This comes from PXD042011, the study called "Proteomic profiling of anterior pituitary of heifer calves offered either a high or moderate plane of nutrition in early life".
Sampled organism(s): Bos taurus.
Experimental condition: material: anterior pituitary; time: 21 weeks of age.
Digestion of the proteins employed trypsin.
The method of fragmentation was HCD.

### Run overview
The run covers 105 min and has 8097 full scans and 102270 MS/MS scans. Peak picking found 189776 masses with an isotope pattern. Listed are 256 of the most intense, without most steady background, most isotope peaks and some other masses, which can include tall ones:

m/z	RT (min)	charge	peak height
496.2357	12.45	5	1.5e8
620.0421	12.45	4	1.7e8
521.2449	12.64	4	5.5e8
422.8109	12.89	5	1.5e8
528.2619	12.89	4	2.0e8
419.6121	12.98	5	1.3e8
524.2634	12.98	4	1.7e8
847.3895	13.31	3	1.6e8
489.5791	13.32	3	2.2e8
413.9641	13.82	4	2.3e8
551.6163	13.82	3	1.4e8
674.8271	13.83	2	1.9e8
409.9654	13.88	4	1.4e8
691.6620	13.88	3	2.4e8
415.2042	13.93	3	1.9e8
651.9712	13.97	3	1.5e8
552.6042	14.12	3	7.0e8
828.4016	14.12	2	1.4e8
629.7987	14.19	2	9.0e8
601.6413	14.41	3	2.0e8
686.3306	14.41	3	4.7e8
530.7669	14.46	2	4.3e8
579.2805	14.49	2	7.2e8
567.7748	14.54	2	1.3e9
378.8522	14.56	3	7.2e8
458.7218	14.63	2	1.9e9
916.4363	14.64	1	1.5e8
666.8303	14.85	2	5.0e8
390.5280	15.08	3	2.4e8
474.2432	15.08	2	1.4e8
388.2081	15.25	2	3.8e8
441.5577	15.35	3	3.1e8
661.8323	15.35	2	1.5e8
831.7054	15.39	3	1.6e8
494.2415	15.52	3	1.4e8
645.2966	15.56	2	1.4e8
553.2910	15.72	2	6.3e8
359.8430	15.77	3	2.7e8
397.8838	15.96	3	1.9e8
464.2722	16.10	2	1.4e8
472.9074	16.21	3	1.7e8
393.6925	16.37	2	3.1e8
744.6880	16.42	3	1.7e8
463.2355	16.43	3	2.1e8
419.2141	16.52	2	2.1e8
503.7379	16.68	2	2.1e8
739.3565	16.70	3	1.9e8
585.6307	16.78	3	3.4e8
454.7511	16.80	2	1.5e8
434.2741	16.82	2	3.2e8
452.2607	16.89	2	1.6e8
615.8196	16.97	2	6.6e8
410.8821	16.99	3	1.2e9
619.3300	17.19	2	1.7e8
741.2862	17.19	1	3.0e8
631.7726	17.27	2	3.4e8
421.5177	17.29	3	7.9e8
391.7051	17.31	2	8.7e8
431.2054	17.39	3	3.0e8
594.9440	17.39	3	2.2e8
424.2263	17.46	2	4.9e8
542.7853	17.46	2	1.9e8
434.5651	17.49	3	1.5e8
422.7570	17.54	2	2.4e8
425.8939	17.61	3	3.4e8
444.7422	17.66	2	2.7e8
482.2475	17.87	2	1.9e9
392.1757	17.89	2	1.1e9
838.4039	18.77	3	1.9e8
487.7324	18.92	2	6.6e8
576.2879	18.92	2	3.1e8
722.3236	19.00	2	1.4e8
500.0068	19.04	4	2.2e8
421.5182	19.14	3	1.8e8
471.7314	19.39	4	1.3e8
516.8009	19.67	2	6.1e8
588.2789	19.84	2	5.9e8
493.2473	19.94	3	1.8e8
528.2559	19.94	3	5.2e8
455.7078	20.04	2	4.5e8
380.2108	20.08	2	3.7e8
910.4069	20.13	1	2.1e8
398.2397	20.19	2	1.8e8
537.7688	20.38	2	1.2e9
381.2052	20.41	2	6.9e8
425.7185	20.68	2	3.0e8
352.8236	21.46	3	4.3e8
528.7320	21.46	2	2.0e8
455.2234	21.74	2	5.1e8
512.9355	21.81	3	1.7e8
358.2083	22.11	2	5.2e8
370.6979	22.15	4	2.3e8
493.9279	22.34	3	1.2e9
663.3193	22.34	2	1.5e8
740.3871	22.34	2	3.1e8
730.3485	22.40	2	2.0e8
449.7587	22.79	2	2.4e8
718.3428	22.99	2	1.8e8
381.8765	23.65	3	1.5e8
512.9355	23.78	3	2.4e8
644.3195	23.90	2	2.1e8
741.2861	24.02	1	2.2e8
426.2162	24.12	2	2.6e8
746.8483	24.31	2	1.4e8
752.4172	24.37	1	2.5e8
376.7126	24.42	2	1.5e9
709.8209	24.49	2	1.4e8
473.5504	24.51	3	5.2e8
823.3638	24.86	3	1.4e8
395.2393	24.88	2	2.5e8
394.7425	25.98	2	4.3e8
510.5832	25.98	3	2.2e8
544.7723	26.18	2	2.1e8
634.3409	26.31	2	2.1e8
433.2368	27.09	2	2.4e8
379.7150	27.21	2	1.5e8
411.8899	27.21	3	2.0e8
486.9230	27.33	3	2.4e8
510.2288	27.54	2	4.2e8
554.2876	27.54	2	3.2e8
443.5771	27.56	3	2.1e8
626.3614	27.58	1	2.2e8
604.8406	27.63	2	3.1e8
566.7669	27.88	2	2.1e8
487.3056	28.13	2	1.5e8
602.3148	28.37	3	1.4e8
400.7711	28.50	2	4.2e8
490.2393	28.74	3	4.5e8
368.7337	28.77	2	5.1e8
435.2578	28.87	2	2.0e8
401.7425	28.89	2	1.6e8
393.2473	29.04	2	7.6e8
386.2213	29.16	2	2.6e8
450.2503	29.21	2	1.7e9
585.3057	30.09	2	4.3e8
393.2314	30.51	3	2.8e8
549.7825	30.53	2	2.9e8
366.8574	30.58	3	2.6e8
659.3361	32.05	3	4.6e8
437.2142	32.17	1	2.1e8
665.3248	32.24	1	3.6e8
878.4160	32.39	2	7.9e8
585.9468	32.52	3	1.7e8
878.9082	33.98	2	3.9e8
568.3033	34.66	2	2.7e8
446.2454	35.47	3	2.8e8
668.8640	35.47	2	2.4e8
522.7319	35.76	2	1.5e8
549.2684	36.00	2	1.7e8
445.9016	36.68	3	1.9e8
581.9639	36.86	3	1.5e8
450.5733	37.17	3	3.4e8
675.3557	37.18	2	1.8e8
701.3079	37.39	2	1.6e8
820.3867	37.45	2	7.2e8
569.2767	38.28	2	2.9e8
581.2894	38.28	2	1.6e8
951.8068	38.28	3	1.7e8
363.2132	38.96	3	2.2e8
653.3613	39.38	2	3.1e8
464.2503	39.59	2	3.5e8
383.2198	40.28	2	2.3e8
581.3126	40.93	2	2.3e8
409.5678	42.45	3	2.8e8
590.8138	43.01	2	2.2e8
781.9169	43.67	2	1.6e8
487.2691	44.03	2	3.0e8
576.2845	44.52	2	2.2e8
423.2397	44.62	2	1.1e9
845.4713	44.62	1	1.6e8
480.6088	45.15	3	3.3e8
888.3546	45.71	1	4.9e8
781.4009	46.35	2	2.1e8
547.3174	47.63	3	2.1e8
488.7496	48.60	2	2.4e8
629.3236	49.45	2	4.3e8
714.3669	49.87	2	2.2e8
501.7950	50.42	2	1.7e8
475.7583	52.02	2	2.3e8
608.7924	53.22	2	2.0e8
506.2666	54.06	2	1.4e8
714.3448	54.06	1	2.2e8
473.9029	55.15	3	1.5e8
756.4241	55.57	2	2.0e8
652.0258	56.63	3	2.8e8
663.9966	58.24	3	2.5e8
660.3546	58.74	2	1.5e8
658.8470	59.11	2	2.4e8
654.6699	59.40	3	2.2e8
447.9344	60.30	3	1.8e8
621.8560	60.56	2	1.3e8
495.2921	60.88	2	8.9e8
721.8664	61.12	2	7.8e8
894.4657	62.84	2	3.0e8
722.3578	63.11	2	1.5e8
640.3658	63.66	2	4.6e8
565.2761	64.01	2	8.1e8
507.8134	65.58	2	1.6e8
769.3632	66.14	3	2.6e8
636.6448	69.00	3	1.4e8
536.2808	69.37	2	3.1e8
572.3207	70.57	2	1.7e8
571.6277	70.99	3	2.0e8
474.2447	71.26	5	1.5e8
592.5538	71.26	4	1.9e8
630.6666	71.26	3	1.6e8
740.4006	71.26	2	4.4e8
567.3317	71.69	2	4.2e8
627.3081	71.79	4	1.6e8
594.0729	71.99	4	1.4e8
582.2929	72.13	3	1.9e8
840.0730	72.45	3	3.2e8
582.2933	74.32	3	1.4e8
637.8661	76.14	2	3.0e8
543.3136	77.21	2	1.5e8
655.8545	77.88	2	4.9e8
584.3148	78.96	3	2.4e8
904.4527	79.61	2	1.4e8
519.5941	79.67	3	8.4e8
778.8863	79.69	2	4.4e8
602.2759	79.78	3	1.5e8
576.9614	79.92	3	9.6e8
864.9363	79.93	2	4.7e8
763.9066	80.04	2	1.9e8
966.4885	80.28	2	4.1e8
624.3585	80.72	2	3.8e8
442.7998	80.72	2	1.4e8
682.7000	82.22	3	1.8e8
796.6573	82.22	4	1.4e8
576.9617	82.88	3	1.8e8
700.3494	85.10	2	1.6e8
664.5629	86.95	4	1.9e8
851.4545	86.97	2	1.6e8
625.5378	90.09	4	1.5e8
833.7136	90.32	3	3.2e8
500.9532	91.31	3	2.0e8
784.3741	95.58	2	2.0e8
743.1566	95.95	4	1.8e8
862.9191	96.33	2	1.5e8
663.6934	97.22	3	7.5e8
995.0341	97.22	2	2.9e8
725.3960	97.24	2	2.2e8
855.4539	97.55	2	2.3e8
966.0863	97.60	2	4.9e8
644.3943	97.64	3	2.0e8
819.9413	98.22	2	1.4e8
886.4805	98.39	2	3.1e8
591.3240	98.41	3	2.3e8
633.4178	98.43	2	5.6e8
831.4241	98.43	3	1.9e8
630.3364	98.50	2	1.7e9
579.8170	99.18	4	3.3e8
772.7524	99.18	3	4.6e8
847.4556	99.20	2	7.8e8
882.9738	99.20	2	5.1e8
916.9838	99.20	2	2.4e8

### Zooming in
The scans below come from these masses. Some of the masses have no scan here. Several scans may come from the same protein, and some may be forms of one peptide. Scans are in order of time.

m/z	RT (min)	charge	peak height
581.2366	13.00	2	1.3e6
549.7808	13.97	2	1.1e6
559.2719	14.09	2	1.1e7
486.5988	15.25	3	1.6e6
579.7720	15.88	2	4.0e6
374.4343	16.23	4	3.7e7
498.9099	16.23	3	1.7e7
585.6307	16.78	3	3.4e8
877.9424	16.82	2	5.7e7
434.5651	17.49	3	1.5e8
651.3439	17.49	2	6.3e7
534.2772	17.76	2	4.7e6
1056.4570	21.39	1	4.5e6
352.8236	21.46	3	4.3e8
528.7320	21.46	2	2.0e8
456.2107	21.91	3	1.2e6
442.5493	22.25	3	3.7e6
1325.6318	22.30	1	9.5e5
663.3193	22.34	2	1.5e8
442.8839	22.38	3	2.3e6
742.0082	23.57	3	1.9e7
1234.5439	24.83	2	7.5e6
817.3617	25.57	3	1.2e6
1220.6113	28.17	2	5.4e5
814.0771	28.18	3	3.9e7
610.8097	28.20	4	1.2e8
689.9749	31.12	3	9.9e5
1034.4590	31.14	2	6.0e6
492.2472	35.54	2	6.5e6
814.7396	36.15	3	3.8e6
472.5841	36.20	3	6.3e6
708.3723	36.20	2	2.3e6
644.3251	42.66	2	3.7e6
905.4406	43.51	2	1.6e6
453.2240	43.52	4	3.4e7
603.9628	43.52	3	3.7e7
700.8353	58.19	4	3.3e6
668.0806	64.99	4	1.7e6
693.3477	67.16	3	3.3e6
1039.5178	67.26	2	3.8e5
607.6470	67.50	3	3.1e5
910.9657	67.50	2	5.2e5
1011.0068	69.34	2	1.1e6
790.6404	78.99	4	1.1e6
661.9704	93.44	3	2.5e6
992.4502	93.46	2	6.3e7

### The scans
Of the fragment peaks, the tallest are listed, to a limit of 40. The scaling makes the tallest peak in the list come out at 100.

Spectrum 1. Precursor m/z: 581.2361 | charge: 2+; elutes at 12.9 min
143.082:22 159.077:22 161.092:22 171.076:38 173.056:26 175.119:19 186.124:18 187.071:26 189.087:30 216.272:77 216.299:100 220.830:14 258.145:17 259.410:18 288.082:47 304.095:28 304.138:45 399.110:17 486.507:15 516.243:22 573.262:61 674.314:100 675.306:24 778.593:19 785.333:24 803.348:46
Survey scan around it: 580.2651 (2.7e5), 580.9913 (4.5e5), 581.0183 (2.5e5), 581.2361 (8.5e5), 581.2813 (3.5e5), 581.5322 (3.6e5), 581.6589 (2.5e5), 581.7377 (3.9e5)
Likeliest peptide: GDDAETGPRED
Probability: 0.99
Labelled peaks: [(516.243, "y4"), (573.262, "y5"), (674.314, "y6"), (803.348, "y7"), (173.056, "b2"), (288.082, "b3"), (785.333, "y7-H2O")]

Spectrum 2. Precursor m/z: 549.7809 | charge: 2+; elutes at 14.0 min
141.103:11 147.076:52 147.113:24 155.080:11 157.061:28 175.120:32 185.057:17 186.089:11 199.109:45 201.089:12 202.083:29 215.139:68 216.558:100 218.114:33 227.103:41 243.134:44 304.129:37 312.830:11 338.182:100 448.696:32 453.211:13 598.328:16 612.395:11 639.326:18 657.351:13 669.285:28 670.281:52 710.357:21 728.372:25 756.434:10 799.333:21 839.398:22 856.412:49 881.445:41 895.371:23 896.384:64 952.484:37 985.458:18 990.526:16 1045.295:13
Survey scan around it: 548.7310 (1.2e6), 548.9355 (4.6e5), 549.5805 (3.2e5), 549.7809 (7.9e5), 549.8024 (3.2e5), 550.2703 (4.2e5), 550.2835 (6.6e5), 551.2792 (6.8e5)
Likeliest peptide: LEQARGPEAQ
Probability: 0.99
Labelled peaks: [(147.076, "y1"), (218.114, "y2"), (728.372, "y7"), (856.412, "y8"), (985.458, "y9"), (243.134, "b2"), (598.328, "b5"), (881.445, "b8"), (952.484, "b9"), (201.089, "y2-NH3"), (639.326, "y6-H2O"), (710.357, "y7-H2O"), (839.398, "y8-NH3"), (215.139, "a2")]

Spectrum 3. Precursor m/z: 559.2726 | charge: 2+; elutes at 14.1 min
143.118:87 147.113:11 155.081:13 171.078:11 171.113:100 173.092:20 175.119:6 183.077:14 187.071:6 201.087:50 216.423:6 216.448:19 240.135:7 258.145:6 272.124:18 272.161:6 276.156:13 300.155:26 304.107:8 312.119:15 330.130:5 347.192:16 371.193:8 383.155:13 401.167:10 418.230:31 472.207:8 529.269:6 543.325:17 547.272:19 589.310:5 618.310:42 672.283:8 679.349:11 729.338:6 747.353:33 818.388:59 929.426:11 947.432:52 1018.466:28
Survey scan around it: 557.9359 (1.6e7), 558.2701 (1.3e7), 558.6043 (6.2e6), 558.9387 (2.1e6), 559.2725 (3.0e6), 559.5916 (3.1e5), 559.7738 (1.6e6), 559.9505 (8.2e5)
Likeliest peptide: VAEAEAEAAEK
Probability: 0.99
Labelled peaks: [(147.113, "y1"), (276.156, "y2"), (347.192, "y3"), (418.230, "y4"), (547.272, "y5"), (618.310, "y6"), (747.353, "y7"), (818.388, "y8"), (947.432, "y9"), (1018.466, "y10"), (171.113, "b2"), (300.155, "b3"), (371.193, "b4"), (258.145, "y2-H2O"), (729.338, "y7-H2O"), (929.426, "y9-H2O"), (143.118, "a2"), (272.161, "a3"), (173.092, "int. AE-CO"), (183.077, "int. AE-H2O"), (201.087, "int. AE"), (272.124, "int. AEA"), (312.119, "int. EAE-H2O"), (330.130, "int. EAE"), (401.167, "int. AEAE")]

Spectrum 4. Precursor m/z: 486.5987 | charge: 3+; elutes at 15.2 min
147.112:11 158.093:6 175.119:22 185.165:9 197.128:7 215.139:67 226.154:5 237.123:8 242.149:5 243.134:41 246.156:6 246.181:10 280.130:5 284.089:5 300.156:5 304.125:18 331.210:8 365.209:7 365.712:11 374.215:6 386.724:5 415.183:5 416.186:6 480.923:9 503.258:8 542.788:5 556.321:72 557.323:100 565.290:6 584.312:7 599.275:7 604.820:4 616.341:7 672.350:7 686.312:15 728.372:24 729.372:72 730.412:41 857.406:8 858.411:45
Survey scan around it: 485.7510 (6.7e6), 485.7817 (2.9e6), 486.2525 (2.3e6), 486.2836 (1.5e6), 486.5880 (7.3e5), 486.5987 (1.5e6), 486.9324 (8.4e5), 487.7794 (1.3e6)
Likeliest peptide: RELTGERLEQAR
Probability: 0.90
Labelled peaks: [(175.119, "y1"), (246.156, "y2"), (374.215, "y3"), (503.258, "y4"), (616.341, "y5"), (386.724, "y6++"), (542.788, "b9++"), (158.093, "y1-NH3"), (480.923, "parent-NH3+++")]

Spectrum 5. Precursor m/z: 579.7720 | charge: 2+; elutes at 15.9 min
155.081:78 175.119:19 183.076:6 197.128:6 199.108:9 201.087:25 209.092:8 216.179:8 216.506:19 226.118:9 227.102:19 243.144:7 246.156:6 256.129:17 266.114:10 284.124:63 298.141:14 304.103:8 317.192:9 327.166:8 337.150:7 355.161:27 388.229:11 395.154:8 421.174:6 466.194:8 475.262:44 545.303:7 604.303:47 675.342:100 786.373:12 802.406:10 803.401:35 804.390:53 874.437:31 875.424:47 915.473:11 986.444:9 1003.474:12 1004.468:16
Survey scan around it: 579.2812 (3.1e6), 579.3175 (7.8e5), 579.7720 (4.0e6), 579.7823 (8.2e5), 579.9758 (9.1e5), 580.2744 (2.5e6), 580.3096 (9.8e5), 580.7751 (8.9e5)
Likeliest peptide: GPEAQ[Deamidated]AESAAAR
Probability: 0.99
Labelled peaks: [(175.119, "y1"), (246.156, "y2"), (317.192, "y3"), (388.229, "y4"), (475.262, "y5"), (604.303, "y6"), (675.342, "y7"), (804.390, "y8"), (875.424, "y9"), (1004.468, "y10"), (155.081, "b2"), (284.124, "b3"), (355.161, "b4"), (786.373, "y8-H2O"), (986.444, "y10-H2O"), (266.114, "b3-H2O"), (337.150, "b4-H2O"), (466.194, "b5-H2O"), (256.129, "a3"), (327.166, "a4"), (183.076, "int. EA-H2O"), (199.108, "int. PE-CO"), (201.087, "int. EA"), (209.092, "int. PE-H2O"), (227.102, "int. PE"), (298.141, "int. PEA")]

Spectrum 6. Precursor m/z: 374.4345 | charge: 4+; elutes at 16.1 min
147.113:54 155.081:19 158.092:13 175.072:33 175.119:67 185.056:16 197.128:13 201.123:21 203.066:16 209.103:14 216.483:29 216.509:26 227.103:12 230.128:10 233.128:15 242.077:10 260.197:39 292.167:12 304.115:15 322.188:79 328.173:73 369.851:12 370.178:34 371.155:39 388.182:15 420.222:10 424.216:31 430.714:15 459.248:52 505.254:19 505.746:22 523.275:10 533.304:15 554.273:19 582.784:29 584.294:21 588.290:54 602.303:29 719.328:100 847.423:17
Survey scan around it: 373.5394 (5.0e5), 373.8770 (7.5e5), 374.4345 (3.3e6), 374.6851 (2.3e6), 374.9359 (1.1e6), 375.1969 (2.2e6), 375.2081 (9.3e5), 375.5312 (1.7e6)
Likeliest peptide: KDSGPYKMEHFR
Probability: 0.99
Labelled peaks: [(175.119, "y1"), (322.188, "y2"), (459.248, "y3"), (230.128, "y3++"), (588.290, "y4"), (719.328, "y5"), (847.423, "y6"), (424.216, "y6++"), (505.746, "y7++"), (554.273, "y8++"), (369.851, "y8+++"), (582.784, "y9++"), (388.182, "b4"), (158.092, "y1-NH3"), (227.103, "b2-NH3"), (371.155, "b4-NH3"), (370.178, "parent-NH3++++"), (155.081, "int. GP"), (175.072, "int. DS-CO"), (185.056, "int. DS-H2O"), (203.066, "int. DS"), (292.167, "int. YK")]

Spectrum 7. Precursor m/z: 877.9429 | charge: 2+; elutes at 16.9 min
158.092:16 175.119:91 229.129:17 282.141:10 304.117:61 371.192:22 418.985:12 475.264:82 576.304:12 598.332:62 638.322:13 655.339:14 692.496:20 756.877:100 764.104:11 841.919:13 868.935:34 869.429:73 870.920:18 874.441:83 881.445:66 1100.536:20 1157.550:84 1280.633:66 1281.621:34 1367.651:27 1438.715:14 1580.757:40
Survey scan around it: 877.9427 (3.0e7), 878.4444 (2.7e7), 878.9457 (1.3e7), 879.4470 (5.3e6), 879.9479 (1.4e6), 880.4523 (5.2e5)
Against scan 2, the neutral mass is about 656.32 Da heavier. Shared peaks include that scan's b5 and b8. Moved by the same mass: scan 2's y2 to 874.441 (y9 here).
Likeliest peptide: LEQARGPEAQAESAAAR
Probability: 0.99
Labelled peaks: [(175.119, "y1"), (475.264, "y5"), (874.441, "y9"), (1100.536, "y11"), (1157.550, "y12"), (756.877, "y15++"), (371.192, "b3"), (598.332, "b5"), (655.339, "b6"), (881.445, "b8"), (576.304, "b11++"), (1280.633, "b12"), (1367.651, "b13"), (1438.715, "b14"), (1580.757, "b16"), (158.092, "y1-NH3"), (229.129, "y2-NH3"), (638.322, "b6-NH3"), (868.935, "parent-H2O++"), (869.429, "parent-NH3++")]

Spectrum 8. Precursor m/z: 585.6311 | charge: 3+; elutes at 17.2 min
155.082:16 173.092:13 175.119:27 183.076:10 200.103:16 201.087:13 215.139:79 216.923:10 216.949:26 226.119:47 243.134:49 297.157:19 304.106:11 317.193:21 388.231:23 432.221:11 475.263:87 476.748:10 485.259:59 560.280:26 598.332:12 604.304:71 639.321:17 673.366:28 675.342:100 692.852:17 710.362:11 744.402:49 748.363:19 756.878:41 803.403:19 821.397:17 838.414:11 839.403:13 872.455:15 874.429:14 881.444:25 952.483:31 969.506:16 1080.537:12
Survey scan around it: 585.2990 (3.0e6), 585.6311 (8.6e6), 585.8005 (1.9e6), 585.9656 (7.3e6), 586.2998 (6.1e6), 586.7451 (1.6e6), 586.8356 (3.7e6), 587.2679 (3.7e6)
Same neutral mass as scan 7, at another charge and at about the same time. Shared peaks include scan 7's b5, b8, y1, y5, y9 and y15++.
Likeliest peptide: LEQARGPEAQAESAAAR
Probability: 0.99
Labelled peaks: [(175.119, "y1"), (317.193, "y3"), (388.231, "y4"), (475.263, "y5"), (604.304, "y6"), (675.342, "y7"), (803.403, "y8"), (874.429, "y9"), (692.852, "y14++"), (756.878, "y15++"), (821.397, "y16++"), (243.134, "b2"), (598.332, "b5"), (881.444, "b8"), (952.483, "b9"), (476.748, "b9++"), (1080.537, "b10"), (748.363, "y15-NH3++"), (432.221, "b8-H2O++"), (215.139, "a2"), (155.082, "int. GP"), (173.092, "int. EA-CO"), (183.076, "int. EA-H2O"), (200.103, "int. QA"), (201.087, "int. EA")]

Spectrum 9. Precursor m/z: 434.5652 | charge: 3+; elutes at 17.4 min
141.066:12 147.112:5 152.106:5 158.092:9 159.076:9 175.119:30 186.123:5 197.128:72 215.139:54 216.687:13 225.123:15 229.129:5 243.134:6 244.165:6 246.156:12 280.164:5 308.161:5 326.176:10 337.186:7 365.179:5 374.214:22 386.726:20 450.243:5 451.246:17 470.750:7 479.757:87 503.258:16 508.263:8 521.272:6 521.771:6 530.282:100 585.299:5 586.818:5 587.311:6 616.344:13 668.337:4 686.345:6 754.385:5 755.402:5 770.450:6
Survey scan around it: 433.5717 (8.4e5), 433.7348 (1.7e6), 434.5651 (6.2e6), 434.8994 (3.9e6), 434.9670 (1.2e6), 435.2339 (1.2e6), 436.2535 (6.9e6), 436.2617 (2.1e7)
Against scan 4, the neutral mass is about 156.10 Da lighter. The peaks in common include scan 4's y1, y2, y3, y4, y5 and y6++.
Likeliest peptide: ELTGERLEQAR
Probability: 0.99
Labelled peaks: [(175.119, "y1"), (246.156, "y2"), (374.214, "y3"), (503.258, "y4"), (616.344, "y5"), (386.726, "y6++"), (451.246, "y7++"), (479.757, "y8++"), (530.282, "y9++"), (586.818, "y10++"), (243.134, "b2"), (686.345, "b6"), (158.092, "y1-NH3"), (229.129, "y2-NH3"), (470.750, "y8-H2O++"), (521.272, "y9-H2O++"), (521.771, "y9-NH3++"), (225.123, "b2-H2O"), (326.176, "b3-H2O"), (668.337, "b6-H2O"), (215.139, "a2"), (141.066, "int. TG-H2O"), (159.076, "int. TG")]

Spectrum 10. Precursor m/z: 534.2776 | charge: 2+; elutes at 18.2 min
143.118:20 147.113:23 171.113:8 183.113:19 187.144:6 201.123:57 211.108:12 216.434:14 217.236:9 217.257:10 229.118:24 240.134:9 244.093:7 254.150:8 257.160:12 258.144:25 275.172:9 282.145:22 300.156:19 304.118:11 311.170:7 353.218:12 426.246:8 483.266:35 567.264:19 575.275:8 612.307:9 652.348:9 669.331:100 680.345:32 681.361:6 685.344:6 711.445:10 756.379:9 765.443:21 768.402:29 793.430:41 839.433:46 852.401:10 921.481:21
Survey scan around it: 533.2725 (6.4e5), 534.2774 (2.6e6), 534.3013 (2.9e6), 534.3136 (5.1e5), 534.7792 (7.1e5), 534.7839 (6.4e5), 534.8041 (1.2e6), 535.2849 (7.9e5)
Likeliest peptide: EVAVGEGPGPR
Probability: 0.99
Labelled peaks: [(426.246, "y4"), (483.266, "y5"), (612.307, "y6"), (669.331, "y7"), (768.402, "y8"), (839.433, "y9"), (229.118, "b2"), (300.156, "b3"), (921.481, "y10-NH3"), (211.108, "b2-H2O"), (282.145, "b3-H2O"), (201.123, "a2"), (143.118, "int. VA-CO"), (171.113, "int. VA"), (244.093, "int. GEG")]

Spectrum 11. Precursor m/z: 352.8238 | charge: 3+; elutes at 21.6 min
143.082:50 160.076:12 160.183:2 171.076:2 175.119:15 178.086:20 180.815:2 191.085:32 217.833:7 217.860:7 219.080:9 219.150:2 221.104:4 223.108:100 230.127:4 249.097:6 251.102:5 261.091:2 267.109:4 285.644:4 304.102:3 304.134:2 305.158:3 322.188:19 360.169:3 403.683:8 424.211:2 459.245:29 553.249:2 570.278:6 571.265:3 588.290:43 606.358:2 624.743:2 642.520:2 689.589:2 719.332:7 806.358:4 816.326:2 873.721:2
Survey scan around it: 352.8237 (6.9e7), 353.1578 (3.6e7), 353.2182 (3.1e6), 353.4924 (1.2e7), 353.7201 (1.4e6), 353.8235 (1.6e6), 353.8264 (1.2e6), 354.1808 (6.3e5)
Likeliest peptide: SYSMEHFR
Probability: 0.99
Labelled peaks: [(175.119, "y1"), (322.188, "y2"), (459.245, "y3"), (230.127, "y3++"), (588.290, "y4"), (719.332, "y5"), (360.169, "y5++"), (806.358, "y6"), (403.683, "y6++"), (251.102, "b2"), (305.158, "y2-NH3"), (570.278, "y4-H2O"), (571.265, "y4-NH3"), (285.644, "y4-H2O++"), (223.108, "a2"), (191.085, "int. SM-CO"), (219.080, "int. SM"), (249.097, "int. EH-H2O"), (261.091, "int. ME"), (267.109, "int. EH")]

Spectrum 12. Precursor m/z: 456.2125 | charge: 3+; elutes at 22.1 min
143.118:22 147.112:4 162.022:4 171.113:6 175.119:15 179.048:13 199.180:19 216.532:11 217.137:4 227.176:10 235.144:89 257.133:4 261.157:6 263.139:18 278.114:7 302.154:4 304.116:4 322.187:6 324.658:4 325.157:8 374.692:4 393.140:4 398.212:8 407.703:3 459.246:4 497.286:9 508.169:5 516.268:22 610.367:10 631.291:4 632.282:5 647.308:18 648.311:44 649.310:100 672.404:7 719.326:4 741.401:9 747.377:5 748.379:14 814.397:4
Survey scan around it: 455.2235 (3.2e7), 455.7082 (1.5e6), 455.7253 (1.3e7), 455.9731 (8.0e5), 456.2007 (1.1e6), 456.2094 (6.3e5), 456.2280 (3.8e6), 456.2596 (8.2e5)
Compared with scan 6, this peptide measures about 128.09 Da lighter. The peaks in common include that scan's y1, y2, y3 and y5.
Likeliest peptide: DSGPYKMEHFR
Probability: 0.90
Labelled peaks: [(175.119, "y1"), (322.187, "y2"), (459.246, "y3"), (719.326, "y5"), (324.658, "b6++")]
Probable co-eluting peptide: GLMLVHNK, charge 2, m/z 456.26; its peaks: y1 147.112, b2 171.113, y2 261.157, b3 302.154, y3 398.212, y4 497.286, y5 610.367

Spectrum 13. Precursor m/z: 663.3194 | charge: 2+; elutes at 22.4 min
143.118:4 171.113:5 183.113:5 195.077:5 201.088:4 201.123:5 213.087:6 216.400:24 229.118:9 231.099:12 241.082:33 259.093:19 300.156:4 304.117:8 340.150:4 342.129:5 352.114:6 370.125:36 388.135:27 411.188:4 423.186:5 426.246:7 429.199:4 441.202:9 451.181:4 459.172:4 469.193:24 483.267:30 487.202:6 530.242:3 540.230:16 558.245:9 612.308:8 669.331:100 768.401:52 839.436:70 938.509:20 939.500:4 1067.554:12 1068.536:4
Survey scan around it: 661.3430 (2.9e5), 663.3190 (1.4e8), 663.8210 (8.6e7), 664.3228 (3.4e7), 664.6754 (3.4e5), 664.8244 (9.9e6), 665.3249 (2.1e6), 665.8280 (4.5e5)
Against scan 10, this peptide measures about 258.08 Da heavier. Recurring here: that scan's y4, y5, y6, y7, y8 and y9. Shifted by that mass: scan 10's b2 to 487.202 (b4 here), b3 to 558.245 (b5 here).
Likeliest peptide: EEEVAVGEGPGPR
Probability: 0.99
Labelled peaks: [(426.246, "y4"), (483.267, "y5"), (612.308, "y6"), (669.331, "y7"), (768.401, "y8"), (839.436, "y9"), (938.509, "y10"), (1067.554, "y11"), (259.093, "b2"), (388.135, "b3"), (487.202, "b4"), (558.245, "b5"), (241.082, "b2-H2O"), (370.125, "b3-H2O"), (469.193, "b4-H2O"), (540.230, "b5-H2O"), (231.099, "a2"), (530.242, "a5"), (143.118, "int. VA-CO"), (171.113, "int. VA"), (201.123, "int. EV-CO"), (229.118, "int. EV"), (300.156, "int. EVA"), (429.199, "int. EEVA")]

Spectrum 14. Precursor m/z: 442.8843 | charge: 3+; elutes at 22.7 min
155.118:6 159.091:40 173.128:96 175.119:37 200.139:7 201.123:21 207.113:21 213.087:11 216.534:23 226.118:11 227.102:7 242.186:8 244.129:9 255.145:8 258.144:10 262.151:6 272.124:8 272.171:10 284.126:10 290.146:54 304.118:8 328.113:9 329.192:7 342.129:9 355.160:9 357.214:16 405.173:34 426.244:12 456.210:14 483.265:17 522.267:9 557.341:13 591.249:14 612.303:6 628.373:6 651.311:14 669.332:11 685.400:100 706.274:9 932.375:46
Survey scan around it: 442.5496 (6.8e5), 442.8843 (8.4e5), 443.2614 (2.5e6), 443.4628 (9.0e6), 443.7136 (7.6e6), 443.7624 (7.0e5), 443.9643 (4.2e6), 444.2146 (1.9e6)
Likeliest peptide: EEEVAVGEGPGPR via the M+1 peak
Probability: 0.99
Labelled peaks: [(175.119, "y1"), (272.171, "y2"), (329.192, "y3"), (426.244, "y4"), (483.265, "y5"), (612.303, "y6"), (669.332, "y7"), (255.145, "y2-NH3"), (651.311, "y7-H2O")]

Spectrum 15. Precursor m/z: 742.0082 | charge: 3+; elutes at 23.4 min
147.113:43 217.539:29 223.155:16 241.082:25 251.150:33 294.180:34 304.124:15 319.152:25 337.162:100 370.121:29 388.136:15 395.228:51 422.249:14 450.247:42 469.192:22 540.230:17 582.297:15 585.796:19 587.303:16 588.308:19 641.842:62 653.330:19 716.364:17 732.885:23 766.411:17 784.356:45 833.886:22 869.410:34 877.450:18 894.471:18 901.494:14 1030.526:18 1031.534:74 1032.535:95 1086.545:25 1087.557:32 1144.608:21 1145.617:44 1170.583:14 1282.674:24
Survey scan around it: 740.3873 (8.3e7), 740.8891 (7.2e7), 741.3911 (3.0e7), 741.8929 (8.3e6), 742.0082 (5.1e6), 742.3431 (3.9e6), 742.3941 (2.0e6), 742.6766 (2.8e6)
Likeliest peptide: EEEVAVGEGPGPRGDDAETGPR
Probability: 0.60
Other possibilities: something else, 0.40
Labelled peaks: [(784.356, "y16++"), (833.886, "y17++"), (869.410, "y18++"), (388.136, "b3"), (241.082, "b2-H2O"), (370.121, "b3-H2O"), (469.192, "b4-H2O"), (540.230, "b5-H2O")]

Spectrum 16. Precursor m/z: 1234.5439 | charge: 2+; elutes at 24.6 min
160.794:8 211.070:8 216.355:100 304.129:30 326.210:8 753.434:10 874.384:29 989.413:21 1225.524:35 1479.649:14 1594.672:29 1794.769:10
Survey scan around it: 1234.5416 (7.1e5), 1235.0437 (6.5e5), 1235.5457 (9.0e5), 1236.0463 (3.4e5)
Likeliest peptide: EEEVAVGEGPGPRGDDAETGPRED
Probability: 0.60
Other possibilities: something else, 0.40
Labelled peaks: [(874.384, "y8"), (989.413, "y9"), (1479.649, "b15"), (1594.672, "b16"), (1794.769, "b18"), (1225.524, "parent-H2O++")]

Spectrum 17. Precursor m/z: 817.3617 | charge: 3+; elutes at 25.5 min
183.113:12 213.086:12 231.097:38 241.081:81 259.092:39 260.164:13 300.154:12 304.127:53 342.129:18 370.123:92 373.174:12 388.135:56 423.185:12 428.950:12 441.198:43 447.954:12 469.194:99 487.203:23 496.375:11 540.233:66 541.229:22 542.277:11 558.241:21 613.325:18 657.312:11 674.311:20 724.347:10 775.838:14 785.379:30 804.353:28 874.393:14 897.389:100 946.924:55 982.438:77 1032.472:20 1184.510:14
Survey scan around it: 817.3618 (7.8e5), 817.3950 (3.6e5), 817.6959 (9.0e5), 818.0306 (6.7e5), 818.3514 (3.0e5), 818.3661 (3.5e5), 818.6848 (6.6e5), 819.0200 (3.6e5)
Likeliest peptide: EEEVAVGEGPGPRGD[Dehydrated]DAETGPRED
Probability: 0.20
Other possibilities: EEEVAVGEGPGPRGDD[Dehydrated]AETGPRED, 0.20; something else, 0.60
The doubt is over which residue is modified.
Labelled peaks, assuming the first: [(674.311, "y6"), (874.393, "y8"), (775.838, "y15++"), (804.353, "y16++"), (897.389, "y18++"), (946.924, "y19++"), (982.438, "y20++"), (259.092, "b2"), (388.135, "b3"), (487.203, "b4"), (558.241, "b5"), (657.312, "b6"), (241.081, "b2-H2O"), (370.123, "b3-H2O"), (469.194, "b4-H2O"), (540.233, "b5-H2O"), (231.097, "a2"), (300.154, "int. EVA")]

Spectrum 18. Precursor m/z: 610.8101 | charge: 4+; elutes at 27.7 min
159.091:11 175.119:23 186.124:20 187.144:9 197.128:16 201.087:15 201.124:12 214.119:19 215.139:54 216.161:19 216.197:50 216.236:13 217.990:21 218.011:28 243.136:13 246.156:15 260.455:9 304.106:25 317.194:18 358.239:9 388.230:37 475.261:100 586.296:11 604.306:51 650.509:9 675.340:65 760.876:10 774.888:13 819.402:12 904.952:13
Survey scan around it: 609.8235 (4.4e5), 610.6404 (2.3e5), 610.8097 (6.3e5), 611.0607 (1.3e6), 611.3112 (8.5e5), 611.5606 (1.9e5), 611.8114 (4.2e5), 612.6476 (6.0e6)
Compared with scan 8, the neutral mass is about 685.34 Da heavier. Recurring here: scan 8's y1, y3, y4, y5, y6 and y7.
Likeliest peptide: ELTGERLEQARGPEAQAESAAAR
Probability: 0.90
Labelled peaks: [(175.119, "y1"), (246.156, "y2"), (317.194, "y3"), (388.230, "y4"), (475.261, "y5"), (604.306, "y6"), (675.340, "y7"), (243.136, "b2"), (586.296, "y6-H2O"), (774.888, "b14-H2O++"), (215.139, "a2"), (201.087, "int. EA"), (214.119, "int. AAA")]

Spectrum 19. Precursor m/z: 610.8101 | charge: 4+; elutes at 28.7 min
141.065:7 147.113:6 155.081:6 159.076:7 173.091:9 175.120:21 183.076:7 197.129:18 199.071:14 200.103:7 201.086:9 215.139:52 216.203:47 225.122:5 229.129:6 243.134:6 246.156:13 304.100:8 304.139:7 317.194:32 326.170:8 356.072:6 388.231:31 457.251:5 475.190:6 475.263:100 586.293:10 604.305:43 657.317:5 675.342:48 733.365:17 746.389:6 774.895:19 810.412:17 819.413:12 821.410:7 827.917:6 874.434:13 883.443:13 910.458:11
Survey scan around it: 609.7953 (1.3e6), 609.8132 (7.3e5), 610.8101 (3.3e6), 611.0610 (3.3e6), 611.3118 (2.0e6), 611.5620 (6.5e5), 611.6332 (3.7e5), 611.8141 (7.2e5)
The same precursor as scan 18. Shared peaks include that scan's b2, y1, y2, y3, y4, y5, y6 and y7.
Likeliest peptide: ELTGERLEQARGPEAQAESAAAR
Probability: 0.99
Labelled peaks: [(175.120, "y1"), (246.156, "y2"), (317.194, "y3"), (388.231, "y4"), (475.263, "y5"), (604.305, "y6"), (675.342, "y7"), (874.434, "y9"), (821.410, "y16++"), (733.365, "y21+++"), (243.134, "b2"), (819.413, "b15++"), (883.443, "b16++"), (229.129, "y2-NH3"), (457.251, "y5-H2O"), (586.293, "y6-H2O"), (225.122, "b2-H2O"), (326.170, "b3-H2O"), (910.458, "b8-H2O"), (774.895, "b14-H2O++"), (810.412, "b15-H2O++"), (215.139, "a2"), (141.065, "int. TG-H2O"), (155.081, "int. GP"), (159.076, "int. TG"), (173.091, "int. EA-CO"), (183.076, "int. EA-H2O"), (200.103, "int. QA"), (201.086, "int. EA")]

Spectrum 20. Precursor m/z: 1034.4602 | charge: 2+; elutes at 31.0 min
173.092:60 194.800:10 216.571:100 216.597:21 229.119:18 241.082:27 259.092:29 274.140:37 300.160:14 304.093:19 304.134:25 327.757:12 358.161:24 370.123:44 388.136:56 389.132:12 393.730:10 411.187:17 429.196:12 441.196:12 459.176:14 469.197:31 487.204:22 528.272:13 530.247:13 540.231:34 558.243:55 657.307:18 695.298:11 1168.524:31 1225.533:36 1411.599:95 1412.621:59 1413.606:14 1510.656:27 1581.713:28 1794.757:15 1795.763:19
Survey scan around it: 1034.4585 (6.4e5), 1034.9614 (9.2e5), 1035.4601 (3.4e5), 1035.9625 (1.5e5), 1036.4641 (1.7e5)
Compared with scan 13, this peptide measures about 742.28 Da heavier. Shared peaks include that scan's b2, b3, b4 and b5. Moved by the same mass: that scan's y4 to 1168.524 (y12 here), y5 to 1225.533 (y13 here), y7 to 1411.599 (y15 here), y8 to 1510.656 (y16 here), y9 to 1581.713 (y17 here).
Likeliest peptide: EEEVAVGEGPGPRGDDAETGP
Probability: 0.90
Labelled peaks: [(173.092, "y2"), (274.140, "y3"), (1168.524, "y12"), (1225.533, "y13"), (1411.599, "y15"), (1510.656, "y16"), (1581.713, "y17"), (259.092, "b2"), (388.136, "b3"), (487.204, "b4"), (558.243, "b5"), (657.307, "b6"), (1794.757, "b18"), (241.082, "b2-H2O"), (370.123, "b3-H2O"), (469.197, "b4-H2O"), (540.231, "b5-H2O"), (530.247, "a5"), (229.119, "int. EV"), (358.161, "int. EEV"), (429.196, "int. EEVA"), (1795.763, "b18 M+1")]

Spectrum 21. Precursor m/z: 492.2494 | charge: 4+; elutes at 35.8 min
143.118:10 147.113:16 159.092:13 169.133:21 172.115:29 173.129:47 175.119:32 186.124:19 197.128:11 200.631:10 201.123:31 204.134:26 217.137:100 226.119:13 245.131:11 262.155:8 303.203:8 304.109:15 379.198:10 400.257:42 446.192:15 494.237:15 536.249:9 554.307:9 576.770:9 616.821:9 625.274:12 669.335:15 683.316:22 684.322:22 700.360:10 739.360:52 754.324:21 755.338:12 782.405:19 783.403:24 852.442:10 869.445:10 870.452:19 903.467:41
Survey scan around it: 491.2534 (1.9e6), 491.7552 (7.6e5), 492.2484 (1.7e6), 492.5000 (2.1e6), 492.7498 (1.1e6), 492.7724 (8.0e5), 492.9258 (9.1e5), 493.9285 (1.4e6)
Likeliest peptide: RSYSMEHFRWGKPVGK via the M+1 peak
Probability: 0.90
Labelled peaks: [(147.113, "y1"), (204.134, "y2"), (303.203, "y3"), (400.257, "y4"), (200.631, "y4++"), (494.237, "b4"), (625.274, "b5"), (754.324, "b6"), (446.192, "b7++"), (186.124, "y2-H2O"), (852.442, "y14-H2O++"), (159.092, "immonium W")]

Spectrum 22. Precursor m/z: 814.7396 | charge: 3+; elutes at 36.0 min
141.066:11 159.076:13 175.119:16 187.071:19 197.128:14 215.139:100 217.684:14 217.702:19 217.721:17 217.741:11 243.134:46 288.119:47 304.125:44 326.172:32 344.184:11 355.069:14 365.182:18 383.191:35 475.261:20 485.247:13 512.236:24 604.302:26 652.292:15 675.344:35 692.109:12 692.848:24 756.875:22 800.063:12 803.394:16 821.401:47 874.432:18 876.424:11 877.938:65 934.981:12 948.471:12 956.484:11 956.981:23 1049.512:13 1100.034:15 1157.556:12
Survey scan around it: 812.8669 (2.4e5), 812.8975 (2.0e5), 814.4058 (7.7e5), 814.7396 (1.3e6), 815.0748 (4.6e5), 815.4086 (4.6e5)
Likeliest peptide: ELTGERLEQ[Deamidated]ARGPEAQAESAAAR via the M+1 peak
Probability: 0.85
Other possibilities: ELTGERLEQARGPEAQAESAAAR via the M+2 peak, 0.05
Deamidation and a 13C precursor both add about 1 Da.
Labelled peaks, assuming the first: [(175.119, "y1"), (475.261, "y5"), (604.302, "y6"), (675.344, "y7"), (803.394, "y8"), (874.432, "y9"), (1157.556, "y12"), (692.848, "y14++"), (956.484, "y18++"), (1049.512, "y20++"), (1100.034, "y21++"), (243.134, "b2"), (344.184, "b3"), (326.172, "b3-H2O"), (383.191, "b4-H2O"), (512.236, "b5-H2O"), (215.139, "a2"), (141.066, "int. TG-H2O"), (159.076, "int. TG"), (187.071, "int. GE"), (288.119, "int. TGE"), (956.981, "y18++ M+1")]

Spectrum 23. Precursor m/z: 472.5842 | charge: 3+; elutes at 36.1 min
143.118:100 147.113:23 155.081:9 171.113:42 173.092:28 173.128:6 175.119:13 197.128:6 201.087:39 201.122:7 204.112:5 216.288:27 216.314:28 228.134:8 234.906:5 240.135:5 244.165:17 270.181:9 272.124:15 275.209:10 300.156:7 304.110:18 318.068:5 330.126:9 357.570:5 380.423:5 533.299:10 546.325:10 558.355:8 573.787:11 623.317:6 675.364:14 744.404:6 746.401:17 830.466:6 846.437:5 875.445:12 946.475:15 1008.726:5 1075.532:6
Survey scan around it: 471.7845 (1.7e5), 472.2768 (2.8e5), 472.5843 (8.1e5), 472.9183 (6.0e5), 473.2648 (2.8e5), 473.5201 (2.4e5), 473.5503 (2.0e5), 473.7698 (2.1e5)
Likeliest peptide: GLVAEAEAEAAEKK
Probability: 0.99
Labelled peaks: [(147.113, "y1"), (275.209, "y2"), (546.325, "y5"), (675.364, "y6"), (746.401, "y7"), (875.445, "y8"), (946.475, "y9"), (1075.532, "y10"), (573.787, "y11++"), (623.317, "y12++"), (171.113, "b2"), (270.181, "b3"), (143.118, "a2"), (173.092, "int. AE-CO"), (201.087, "int. AE"), (272.124, "int. AEA"), (300.156, "int. VAE")]

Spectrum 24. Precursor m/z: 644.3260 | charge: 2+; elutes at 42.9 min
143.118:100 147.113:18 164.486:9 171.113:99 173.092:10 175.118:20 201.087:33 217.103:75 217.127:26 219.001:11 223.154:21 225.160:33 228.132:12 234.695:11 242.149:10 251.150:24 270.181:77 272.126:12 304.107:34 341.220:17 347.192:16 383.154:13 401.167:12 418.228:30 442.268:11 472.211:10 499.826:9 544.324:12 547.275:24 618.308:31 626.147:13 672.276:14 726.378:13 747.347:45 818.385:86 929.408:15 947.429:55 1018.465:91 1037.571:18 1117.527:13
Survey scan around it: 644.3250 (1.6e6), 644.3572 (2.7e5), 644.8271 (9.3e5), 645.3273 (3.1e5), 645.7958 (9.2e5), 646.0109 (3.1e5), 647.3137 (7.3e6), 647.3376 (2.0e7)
Against scan 23, the neutral mass is about 128.09 Da lighter. Shared peaks include that scan's b2, b3 and y1. Moved by the same mass: that scan's y5 to 418.228 (y4 here), y6 to 547.275 (y5 here), y7 to 618.308 (y6 here), y8 to 747.347 (y7 here), y9 to 818.385 (y8 here).
Likeliest peptide: GLVAEAEAEAAEK
Probability: 0.99
Labelled peaks: [(147.113, "y1"), (347.192, "y3"), (418.228, "y4"), (547.275, "y5"), (618.308, "y6"), (747.347, "y7"), (818.385, "y8"), (947.429, "y9"), (1018.465, "y10"), (1117.527, "y11"), (171.113, "b2"), (270.181, "b3"), (341.220, "b4"), (929.408, "y9-H2O"), (143.118, "a2"), (173.092, "int. AE-CO"), (201.087, "int. AE"), (401.167, "int. AEAE")]

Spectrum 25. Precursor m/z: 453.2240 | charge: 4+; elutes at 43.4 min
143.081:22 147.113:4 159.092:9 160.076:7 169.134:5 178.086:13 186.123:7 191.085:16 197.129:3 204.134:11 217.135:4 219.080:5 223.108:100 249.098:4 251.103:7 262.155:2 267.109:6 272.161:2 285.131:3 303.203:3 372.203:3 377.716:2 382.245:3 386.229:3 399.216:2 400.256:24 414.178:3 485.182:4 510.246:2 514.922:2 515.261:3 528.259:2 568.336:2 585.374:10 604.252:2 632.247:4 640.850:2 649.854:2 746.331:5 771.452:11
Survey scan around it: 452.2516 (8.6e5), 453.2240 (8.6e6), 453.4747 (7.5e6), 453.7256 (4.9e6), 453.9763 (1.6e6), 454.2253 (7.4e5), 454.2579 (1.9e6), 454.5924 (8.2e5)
Likeliest peptide: SYSMEHFRWGKPVGK via the M+1 peak
Probability: 0.90
Labelled peaks: [(147.113, "y1"), (204.134, "y2"), (303.203, "y3"), (400.256, "y4"), (585.374, "y6"), (771.452, "y7"), (386.229, "y7++"), (251.103, "b2"), (186.123, "y2-H2O"), (382.245, "y4-H2O"), (377.716, "y7-NH3++"), (604.252, "b9-NH3++"), (223.108, "a2"), (169.134, "int. PV-CO"), (191.085, "int. SM-CO"), (197.129, "int. PV"), (219.080, "int. SM"), (249.098, "int. EH-H2O"), (267.109, "int. EH"), (372.203, "int. WGK"), (414.178, "int. EHF"), (485.182, "int. SMEH"), (159.092, "immonium W")]

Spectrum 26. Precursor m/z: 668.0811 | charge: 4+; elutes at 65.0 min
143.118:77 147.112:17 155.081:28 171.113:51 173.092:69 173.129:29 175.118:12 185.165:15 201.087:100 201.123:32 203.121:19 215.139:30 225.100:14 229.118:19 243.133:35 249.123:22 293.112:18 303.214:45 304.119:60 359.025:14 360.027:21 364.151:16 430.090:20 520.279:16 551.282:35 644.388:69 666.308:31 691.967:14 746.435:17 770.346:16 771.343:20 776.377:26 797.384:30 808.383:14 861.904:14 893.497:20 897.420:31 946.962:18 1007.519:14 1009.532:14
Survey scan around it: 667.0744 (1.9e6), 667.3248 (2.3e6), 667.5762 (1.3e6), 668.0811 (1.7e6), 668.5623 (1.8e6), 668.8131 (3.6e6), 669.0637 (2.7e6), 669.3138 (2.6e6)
Likeliest peptide: AELEYGLVAEAEAEAAEKKDSGPYK via the M+1 peak
Probability: 0.90
Labelled peaks: [(147.112, "y1"), (551.282, "y5"), (666.308, "y6"), (797.384, "y15++"), (861.904, "y16++"), (897.420, "y17++"), (946.962, "y18++"), (201.087, "b2"), (776.377, "b7"), (173.092, "a2")]

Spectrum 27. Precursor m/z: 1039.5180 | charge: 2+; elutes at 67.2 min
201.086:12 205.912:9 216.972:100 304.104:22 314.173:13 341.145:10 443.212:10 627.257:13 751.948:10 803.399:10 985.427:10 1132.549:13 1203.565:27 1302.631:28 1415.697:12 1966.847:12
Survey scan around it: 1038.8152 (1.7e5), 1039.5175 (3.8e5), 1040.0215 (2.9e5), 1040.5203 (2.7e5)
Likeliest peptide: AELEYGLVAEAEAEAAEK[Carbamidomethyl]K
Probability: 0.20
Other possibilities: AELEYGLVAEAEAEAAE[Carbamidomethyl]KK, 0.05; AELEYGLVAEAEAE[Carbamidomethyl]AAEKK, 0.05; something else, 0.70
The doubt is over which residue is modified.
Labelled peaks, assuming the first: [(1132.549, "y10"), (1203.565, "y11"), (1302.631, "y12"), (201.086, "b2"), (314.173, "b3"), (443.212, "b4")]

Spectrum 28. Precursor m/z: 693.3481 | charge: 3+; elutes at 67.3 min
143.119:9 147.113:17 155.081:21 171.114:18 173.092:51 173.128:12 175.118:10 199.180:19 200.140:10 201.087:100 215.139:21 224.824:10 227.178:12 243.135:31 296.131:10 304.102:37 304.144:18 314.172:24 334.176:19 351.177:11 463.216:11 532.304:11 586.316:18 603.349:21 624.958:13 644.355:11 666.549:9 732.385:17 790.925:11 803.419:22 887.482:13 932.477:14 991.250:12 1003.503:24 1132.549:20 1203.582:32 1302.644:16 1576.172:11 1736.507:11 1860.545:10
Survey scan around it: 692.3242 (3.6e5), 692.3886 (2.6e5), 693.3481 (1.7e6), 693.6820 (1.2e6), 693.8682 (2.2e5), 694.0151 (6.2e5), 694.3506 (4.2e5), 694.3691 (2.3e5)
Likeliest peptide: AELEYGLVAEAEAEAAEK[Carbamidomethyl]K
Probability: 0.60
Other possibilities: AELEYGLVAEAEAEAAE[Carbamidomethyl]KK, 0.15; something else, 0.25
The doubt is over which residue is modified.
Labelled peaks, assuming the first: [(147.113, "y1"), (532.304, "y4"), (603.349, "y5"), (732.385, "y6"), (803.419, "y7"), (932.477, "y8"), (1003.503, "y9"), (1132.549, "y10"), (1203.582, "y11"), (1302.644, "y12"), (201.087, "b2"), (314.172, "b3"), (586.316, "y5-NH3"), (173.092, "a2"), (143.119, "int. GL-CO"), (171.114, "int. GL"), (215.139, "int. EL-CO"), (243.135, "int. EL"), (334.176, "int. YGL"), (463.216, "int. LEYG")]

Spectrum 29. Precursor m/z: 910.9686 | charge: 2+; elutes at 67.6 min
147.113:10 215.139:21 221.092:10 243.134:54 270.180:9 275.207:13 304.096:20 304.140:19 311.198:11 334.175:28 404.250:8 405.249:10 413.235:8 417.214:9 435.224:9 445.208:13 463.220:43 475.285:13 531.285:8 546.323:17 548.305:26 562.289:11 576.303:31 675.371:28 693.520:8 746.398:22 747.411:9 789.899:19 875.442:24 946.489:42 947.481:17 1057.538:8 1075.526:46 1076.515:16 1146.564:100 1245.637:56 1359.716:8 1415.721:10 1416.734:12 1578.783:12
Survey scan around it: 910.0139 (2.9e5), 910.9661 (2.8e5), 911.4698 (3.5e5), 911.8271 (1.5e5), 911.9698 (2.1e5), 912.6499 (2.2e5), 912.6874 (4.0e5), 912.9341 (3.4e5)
Relative to scan 23, this peptide measures about 405.19 Da heavier. The peaks in common include that scan's y1, y2 and y5. Shifted by that mass: that scan's b2 to 576.303 (b5 here), b3 to 675.371 (b6 here).
Likeliest peptide: LEYGLVAEAEAEAAEKK
Probability: 0.99
Labelled peaks: [(147.113, "y1"), (275.207, "y2"), (404.250, "y3"), (475.285, "y4"), (546.323, "y5"), (1245.637, "y12"), (1415.721, "y14"), (1578.783, "y15"), (789.899, "y15++"), (243.134, "b2"), (463.220, "b4"), (576.303, "b5"), (675.371, "b6"), (746.398, "b7"), (875.442, "b8"), (946.489, "b9"), (1075.526, "b10"), (1146.564, "b11"), (445.208, "b4-H2O"), (215.139, "a2"), (435.224, "a4"), (548.305, "a5"), (221.092, "int. YG"), (270.180, "int. GLV"), (334.175, "int. YGL"), (413.235, "int. LVAE"), (1416.734, "y14 M+1")]

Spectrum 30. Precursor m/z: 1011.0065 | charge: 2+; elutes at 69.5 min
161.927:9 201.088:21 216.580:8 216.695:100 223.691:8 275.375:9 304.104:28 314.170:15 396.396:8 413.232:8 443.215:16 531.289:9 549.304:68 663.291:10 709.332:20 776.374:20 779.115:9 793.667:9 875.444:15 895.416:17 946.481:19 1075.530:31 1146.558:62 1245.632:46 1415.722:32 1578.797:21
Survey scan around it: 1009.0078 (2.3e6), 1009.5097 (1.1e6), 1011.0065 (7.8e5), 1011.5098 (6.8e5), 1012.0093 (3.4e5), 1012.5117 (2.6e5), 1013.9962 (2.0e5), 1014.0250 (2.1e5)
Against scan 29, this peptide measures about 200.08 Da heavier. The peaks in common include that scan's y12, y14 and y15. Shifted by that mass: that scan's b2 to 443.215 (b4 here), b4 to 663.291 (b6 here), b5 to 776.374 (b7 here), b6 to 875.444 (b8 here), b7 to 946.481 (b9 here).
Likeliest peptide: AELEYGLVAEAEAEAAEKK
Probability: 0.99
Labelled peaks: [(1245.632, "y12"), (1415.722, "y14"), (1578.797, "y15"), (201.088, "b2"), (314.170, "b3"), (443.215, "b4"), (663.291, "b6"), (776.374, "b7"), (875.444, "b8"), (946.481, "b9"), (1075.530, "b10"), (1146.558, "b11")]

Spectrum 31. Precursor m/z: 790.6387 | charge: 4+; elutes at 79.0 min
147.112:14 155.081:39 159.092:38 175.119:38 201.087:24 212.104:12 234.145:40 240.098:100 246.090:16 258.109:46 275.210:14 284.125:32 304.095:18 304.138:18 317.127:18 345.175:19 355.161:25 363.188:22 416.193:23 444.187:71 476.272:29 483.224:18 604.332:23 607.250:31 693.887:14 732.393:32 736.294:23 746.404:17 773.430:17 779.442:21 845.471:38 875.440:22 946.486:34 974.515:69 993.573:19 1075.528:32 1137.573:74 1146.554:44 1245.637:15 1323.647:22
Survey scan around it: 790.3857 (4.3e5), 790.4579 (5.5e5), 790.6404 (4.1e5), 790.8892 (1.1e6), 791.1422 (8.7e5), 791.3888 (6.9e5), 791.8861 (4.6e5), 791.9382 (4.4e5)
Compared with scan 29, the neutral mass is about 1338.60 Da heavier. The peaks in common include scan 29's y1, y2 and y12.
Likeliest peptide: GPEAQAESAAARAELEYGLVAEAEAEAAEKK
Probability: 0.90
Labelled peaks: [(147.112, "y1"), (275.210, "y2"), (746.404, "y7"), (875.440, "y8"), (946.486, "y9"), (1075.528, "y10"), (1146.554, "y11"), (1245.637, "y12"), (155.081, "b2"), (284.125, "b3"), (355.161, "b4"), (483.224, "b5")]

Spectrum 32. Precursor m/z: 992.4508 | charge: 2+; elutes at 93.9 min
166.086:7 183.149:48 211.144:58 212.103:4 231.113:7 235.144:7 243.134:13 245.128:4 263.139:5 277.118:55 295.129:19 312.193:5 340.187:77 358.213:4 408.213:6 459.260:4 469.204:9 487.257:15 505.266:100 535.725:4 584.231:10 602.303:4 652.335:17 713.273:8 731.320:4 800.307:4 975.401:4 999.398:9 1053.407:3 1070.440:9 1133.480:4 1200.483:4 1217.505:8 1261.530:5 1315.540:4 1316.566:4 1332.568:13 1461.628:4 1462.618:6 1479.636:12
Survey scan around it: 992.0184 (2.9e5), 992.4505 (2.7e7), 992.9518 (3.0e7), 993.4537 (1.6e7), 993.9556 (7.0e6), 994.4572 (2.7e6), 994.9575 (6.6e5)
Likeliest peptide: VYPNGAEDESAQAFPLEF
Probability: 0.99
Labelled peaks: [(166.086, "y1"), (295.129, "y2"), (408.213, "y3"), (505.266, "y4"), (652.335, "y5"), (263.139, "b2"), (975.401, "b9"), (1133.480, "b11"), (1261.530, "b12"), (1332.568, "b13"), (1479.636, "b14"), (277.118, "y2-H2O"), (487.257, "y4-H2O"), (245.128, "b2-H2O"), (1315.540, "b13-NH3"), (1461.628, "b14-H2O"), (1462.618, "b14-NH3"), (235.144, "a2"), (183.149, "int. PL-CO"), (211.144, "int. PL"), (212.103, "int. PN"), (243.134, "int. LE"), (340.187, "int. PLE"), (358.213, "int. FPL"), (469.204, "int. PNGAE"), (584.231, "int. PNGAED")]

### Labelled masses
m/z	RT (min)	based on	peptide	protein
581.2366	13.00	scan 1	GDDAETGPRED	POMC
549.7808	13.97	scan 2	LEQARGPEAQ	POMC
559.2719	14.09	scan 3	VAEAEAEAAEK	POMC
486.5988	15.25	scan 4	RELTGERLEQAR	POMC
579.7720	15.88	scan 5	GPEAQ[Deamidated]AESAAAR	POMC
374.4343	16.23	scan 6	KDSGPYKMEHFR	POMC
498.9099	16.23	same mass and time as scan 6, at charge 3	KDSGPYKMEHFR	POMC
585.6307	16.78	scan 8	LEQARGPEAQAESAAAR	POMC
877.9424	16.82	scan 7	LEQARGPEAQAESAAAR	POMC
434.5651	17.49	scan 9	ELTGERLEQAR	POMC
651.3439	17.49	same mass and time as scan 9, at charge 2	ELTGERLEQAR	POMC
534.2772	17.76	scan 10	EVAVGEGPGPR	POMC
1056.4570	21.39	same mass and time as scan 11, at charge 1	SYSMEHFR	POMC
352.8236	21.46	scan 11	SYSMEHFR	POMC
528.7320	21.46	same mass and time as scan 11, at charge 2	SYSMEHFR	POMC
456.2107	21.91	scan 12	DSGPYKMEHFR	POMC
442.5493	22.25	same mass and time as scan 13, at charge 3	EEEVAVGEGPGPR	POMC
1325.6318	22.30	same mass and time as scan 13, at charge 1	EEEVAVGEGPGPR	POMC
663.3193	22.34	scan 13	EEEVAVGEGPGPR	POMC
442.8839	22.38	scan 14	EEEVAVGEGPGPR via the M+1 peak	POMC
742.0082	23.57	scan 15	EEEVAVGEGPGPRGDDAETGPR (uncertain)	POMC, if the peptide is right
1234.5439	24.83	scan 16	EEEVAVGEGPGPRGDDAETGPRED (uncertain)	POMC, if the peptide is right
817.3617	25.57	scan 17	EEEVAVGEGPGPRGD[Dehydrated]DAETGPRED (only a guess)	POMC, if the peptide is right
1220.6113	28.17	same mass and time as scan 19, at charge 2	ELTGERLEQARGPEAQAESAAAR	POMC
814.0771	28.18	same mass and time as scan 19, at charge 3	ELTGERLEQARGPEAQAESAAAR	POMC
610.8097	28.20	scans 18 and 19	ELTGERLEQARGPEAQAESAAAR	POMC
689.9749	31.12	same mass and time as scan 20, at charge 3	EEEVAVGEGPGPRGDDAETGP	POMC
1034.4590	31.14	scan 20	EEEVAVGEGPGPRGDDAETGP	POMC
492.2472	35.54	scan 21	RSYSMEHFRWGKPVGK via the M+1 peak	POMC
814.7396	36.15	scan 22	ELTGERLEQ[Deamidated]ARGPEAQAESAAAR via the M+1 peak	POMC
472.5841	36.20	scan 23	GLVAEAEAEAAEKK	POMC
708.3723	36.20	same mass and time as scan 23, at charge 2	GLVAEAEAEAAEKK	POMC
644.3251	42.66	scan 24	GLVAEAEAEAAEK	POMC
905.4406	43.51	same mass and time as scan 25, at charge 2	SYSMEHFRWGKPVGK via the M+1 peak	POMC
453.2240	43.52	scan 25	SYSMEHFRWGKPVGK via the M+1 peak	POMC
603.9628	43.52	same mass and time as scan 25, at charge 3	SYSMEHFRWGKPVGK via the M+1 peak	POMC
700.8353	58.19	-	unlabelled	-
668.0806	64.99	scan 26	AELEYGLVAEAEAEAAEKKDSGPYK via the M+1 peak	POMC
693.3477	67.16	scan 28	AELEYGLVAEAEAEAAEK[Carbamidomethyl]K (uncertain)	POMC, if the peptide is right
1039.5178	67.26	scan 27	AELEYGLVAEAEAEAAEK[Carbamidomethyl]K (only a guess)	POMC, if the peptide is right
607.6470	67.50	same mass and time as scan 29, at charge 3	LEYGLVAEAEAEAAEKK	POMC
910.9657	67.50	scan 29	LEYGLVAEAEAEAAEKK	POMC
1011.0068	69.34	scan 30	AELEYGLVAEAEAEAAEKK	POMC
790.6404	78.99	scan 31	GPEAQAESAAARAELEYGLVAEAEAEAAEKK	POMC
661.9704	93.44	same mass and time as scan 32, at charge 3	VYPNGAEDESAQAFPLEF	POMC
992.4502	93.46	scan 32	VYPNGAEDESAQAFPLEF	POMC

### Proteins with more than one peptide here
- Scans 1, 2, 3, 4, 5, 6, 7, 8, 9, 10, 11, 12, 13, 14, 18, 19, 20, 21, 22, 23, 24, 25, 26, 29, 30, 31 and 32: 23 peptides of Pro-opiomelanocortin (POMC, P01190). These scans cover residues 106-129, 131-146, 153-170 and 172-225 of its 265 residues. Scans 15, 16, 17, 27 and 28 may belong here too.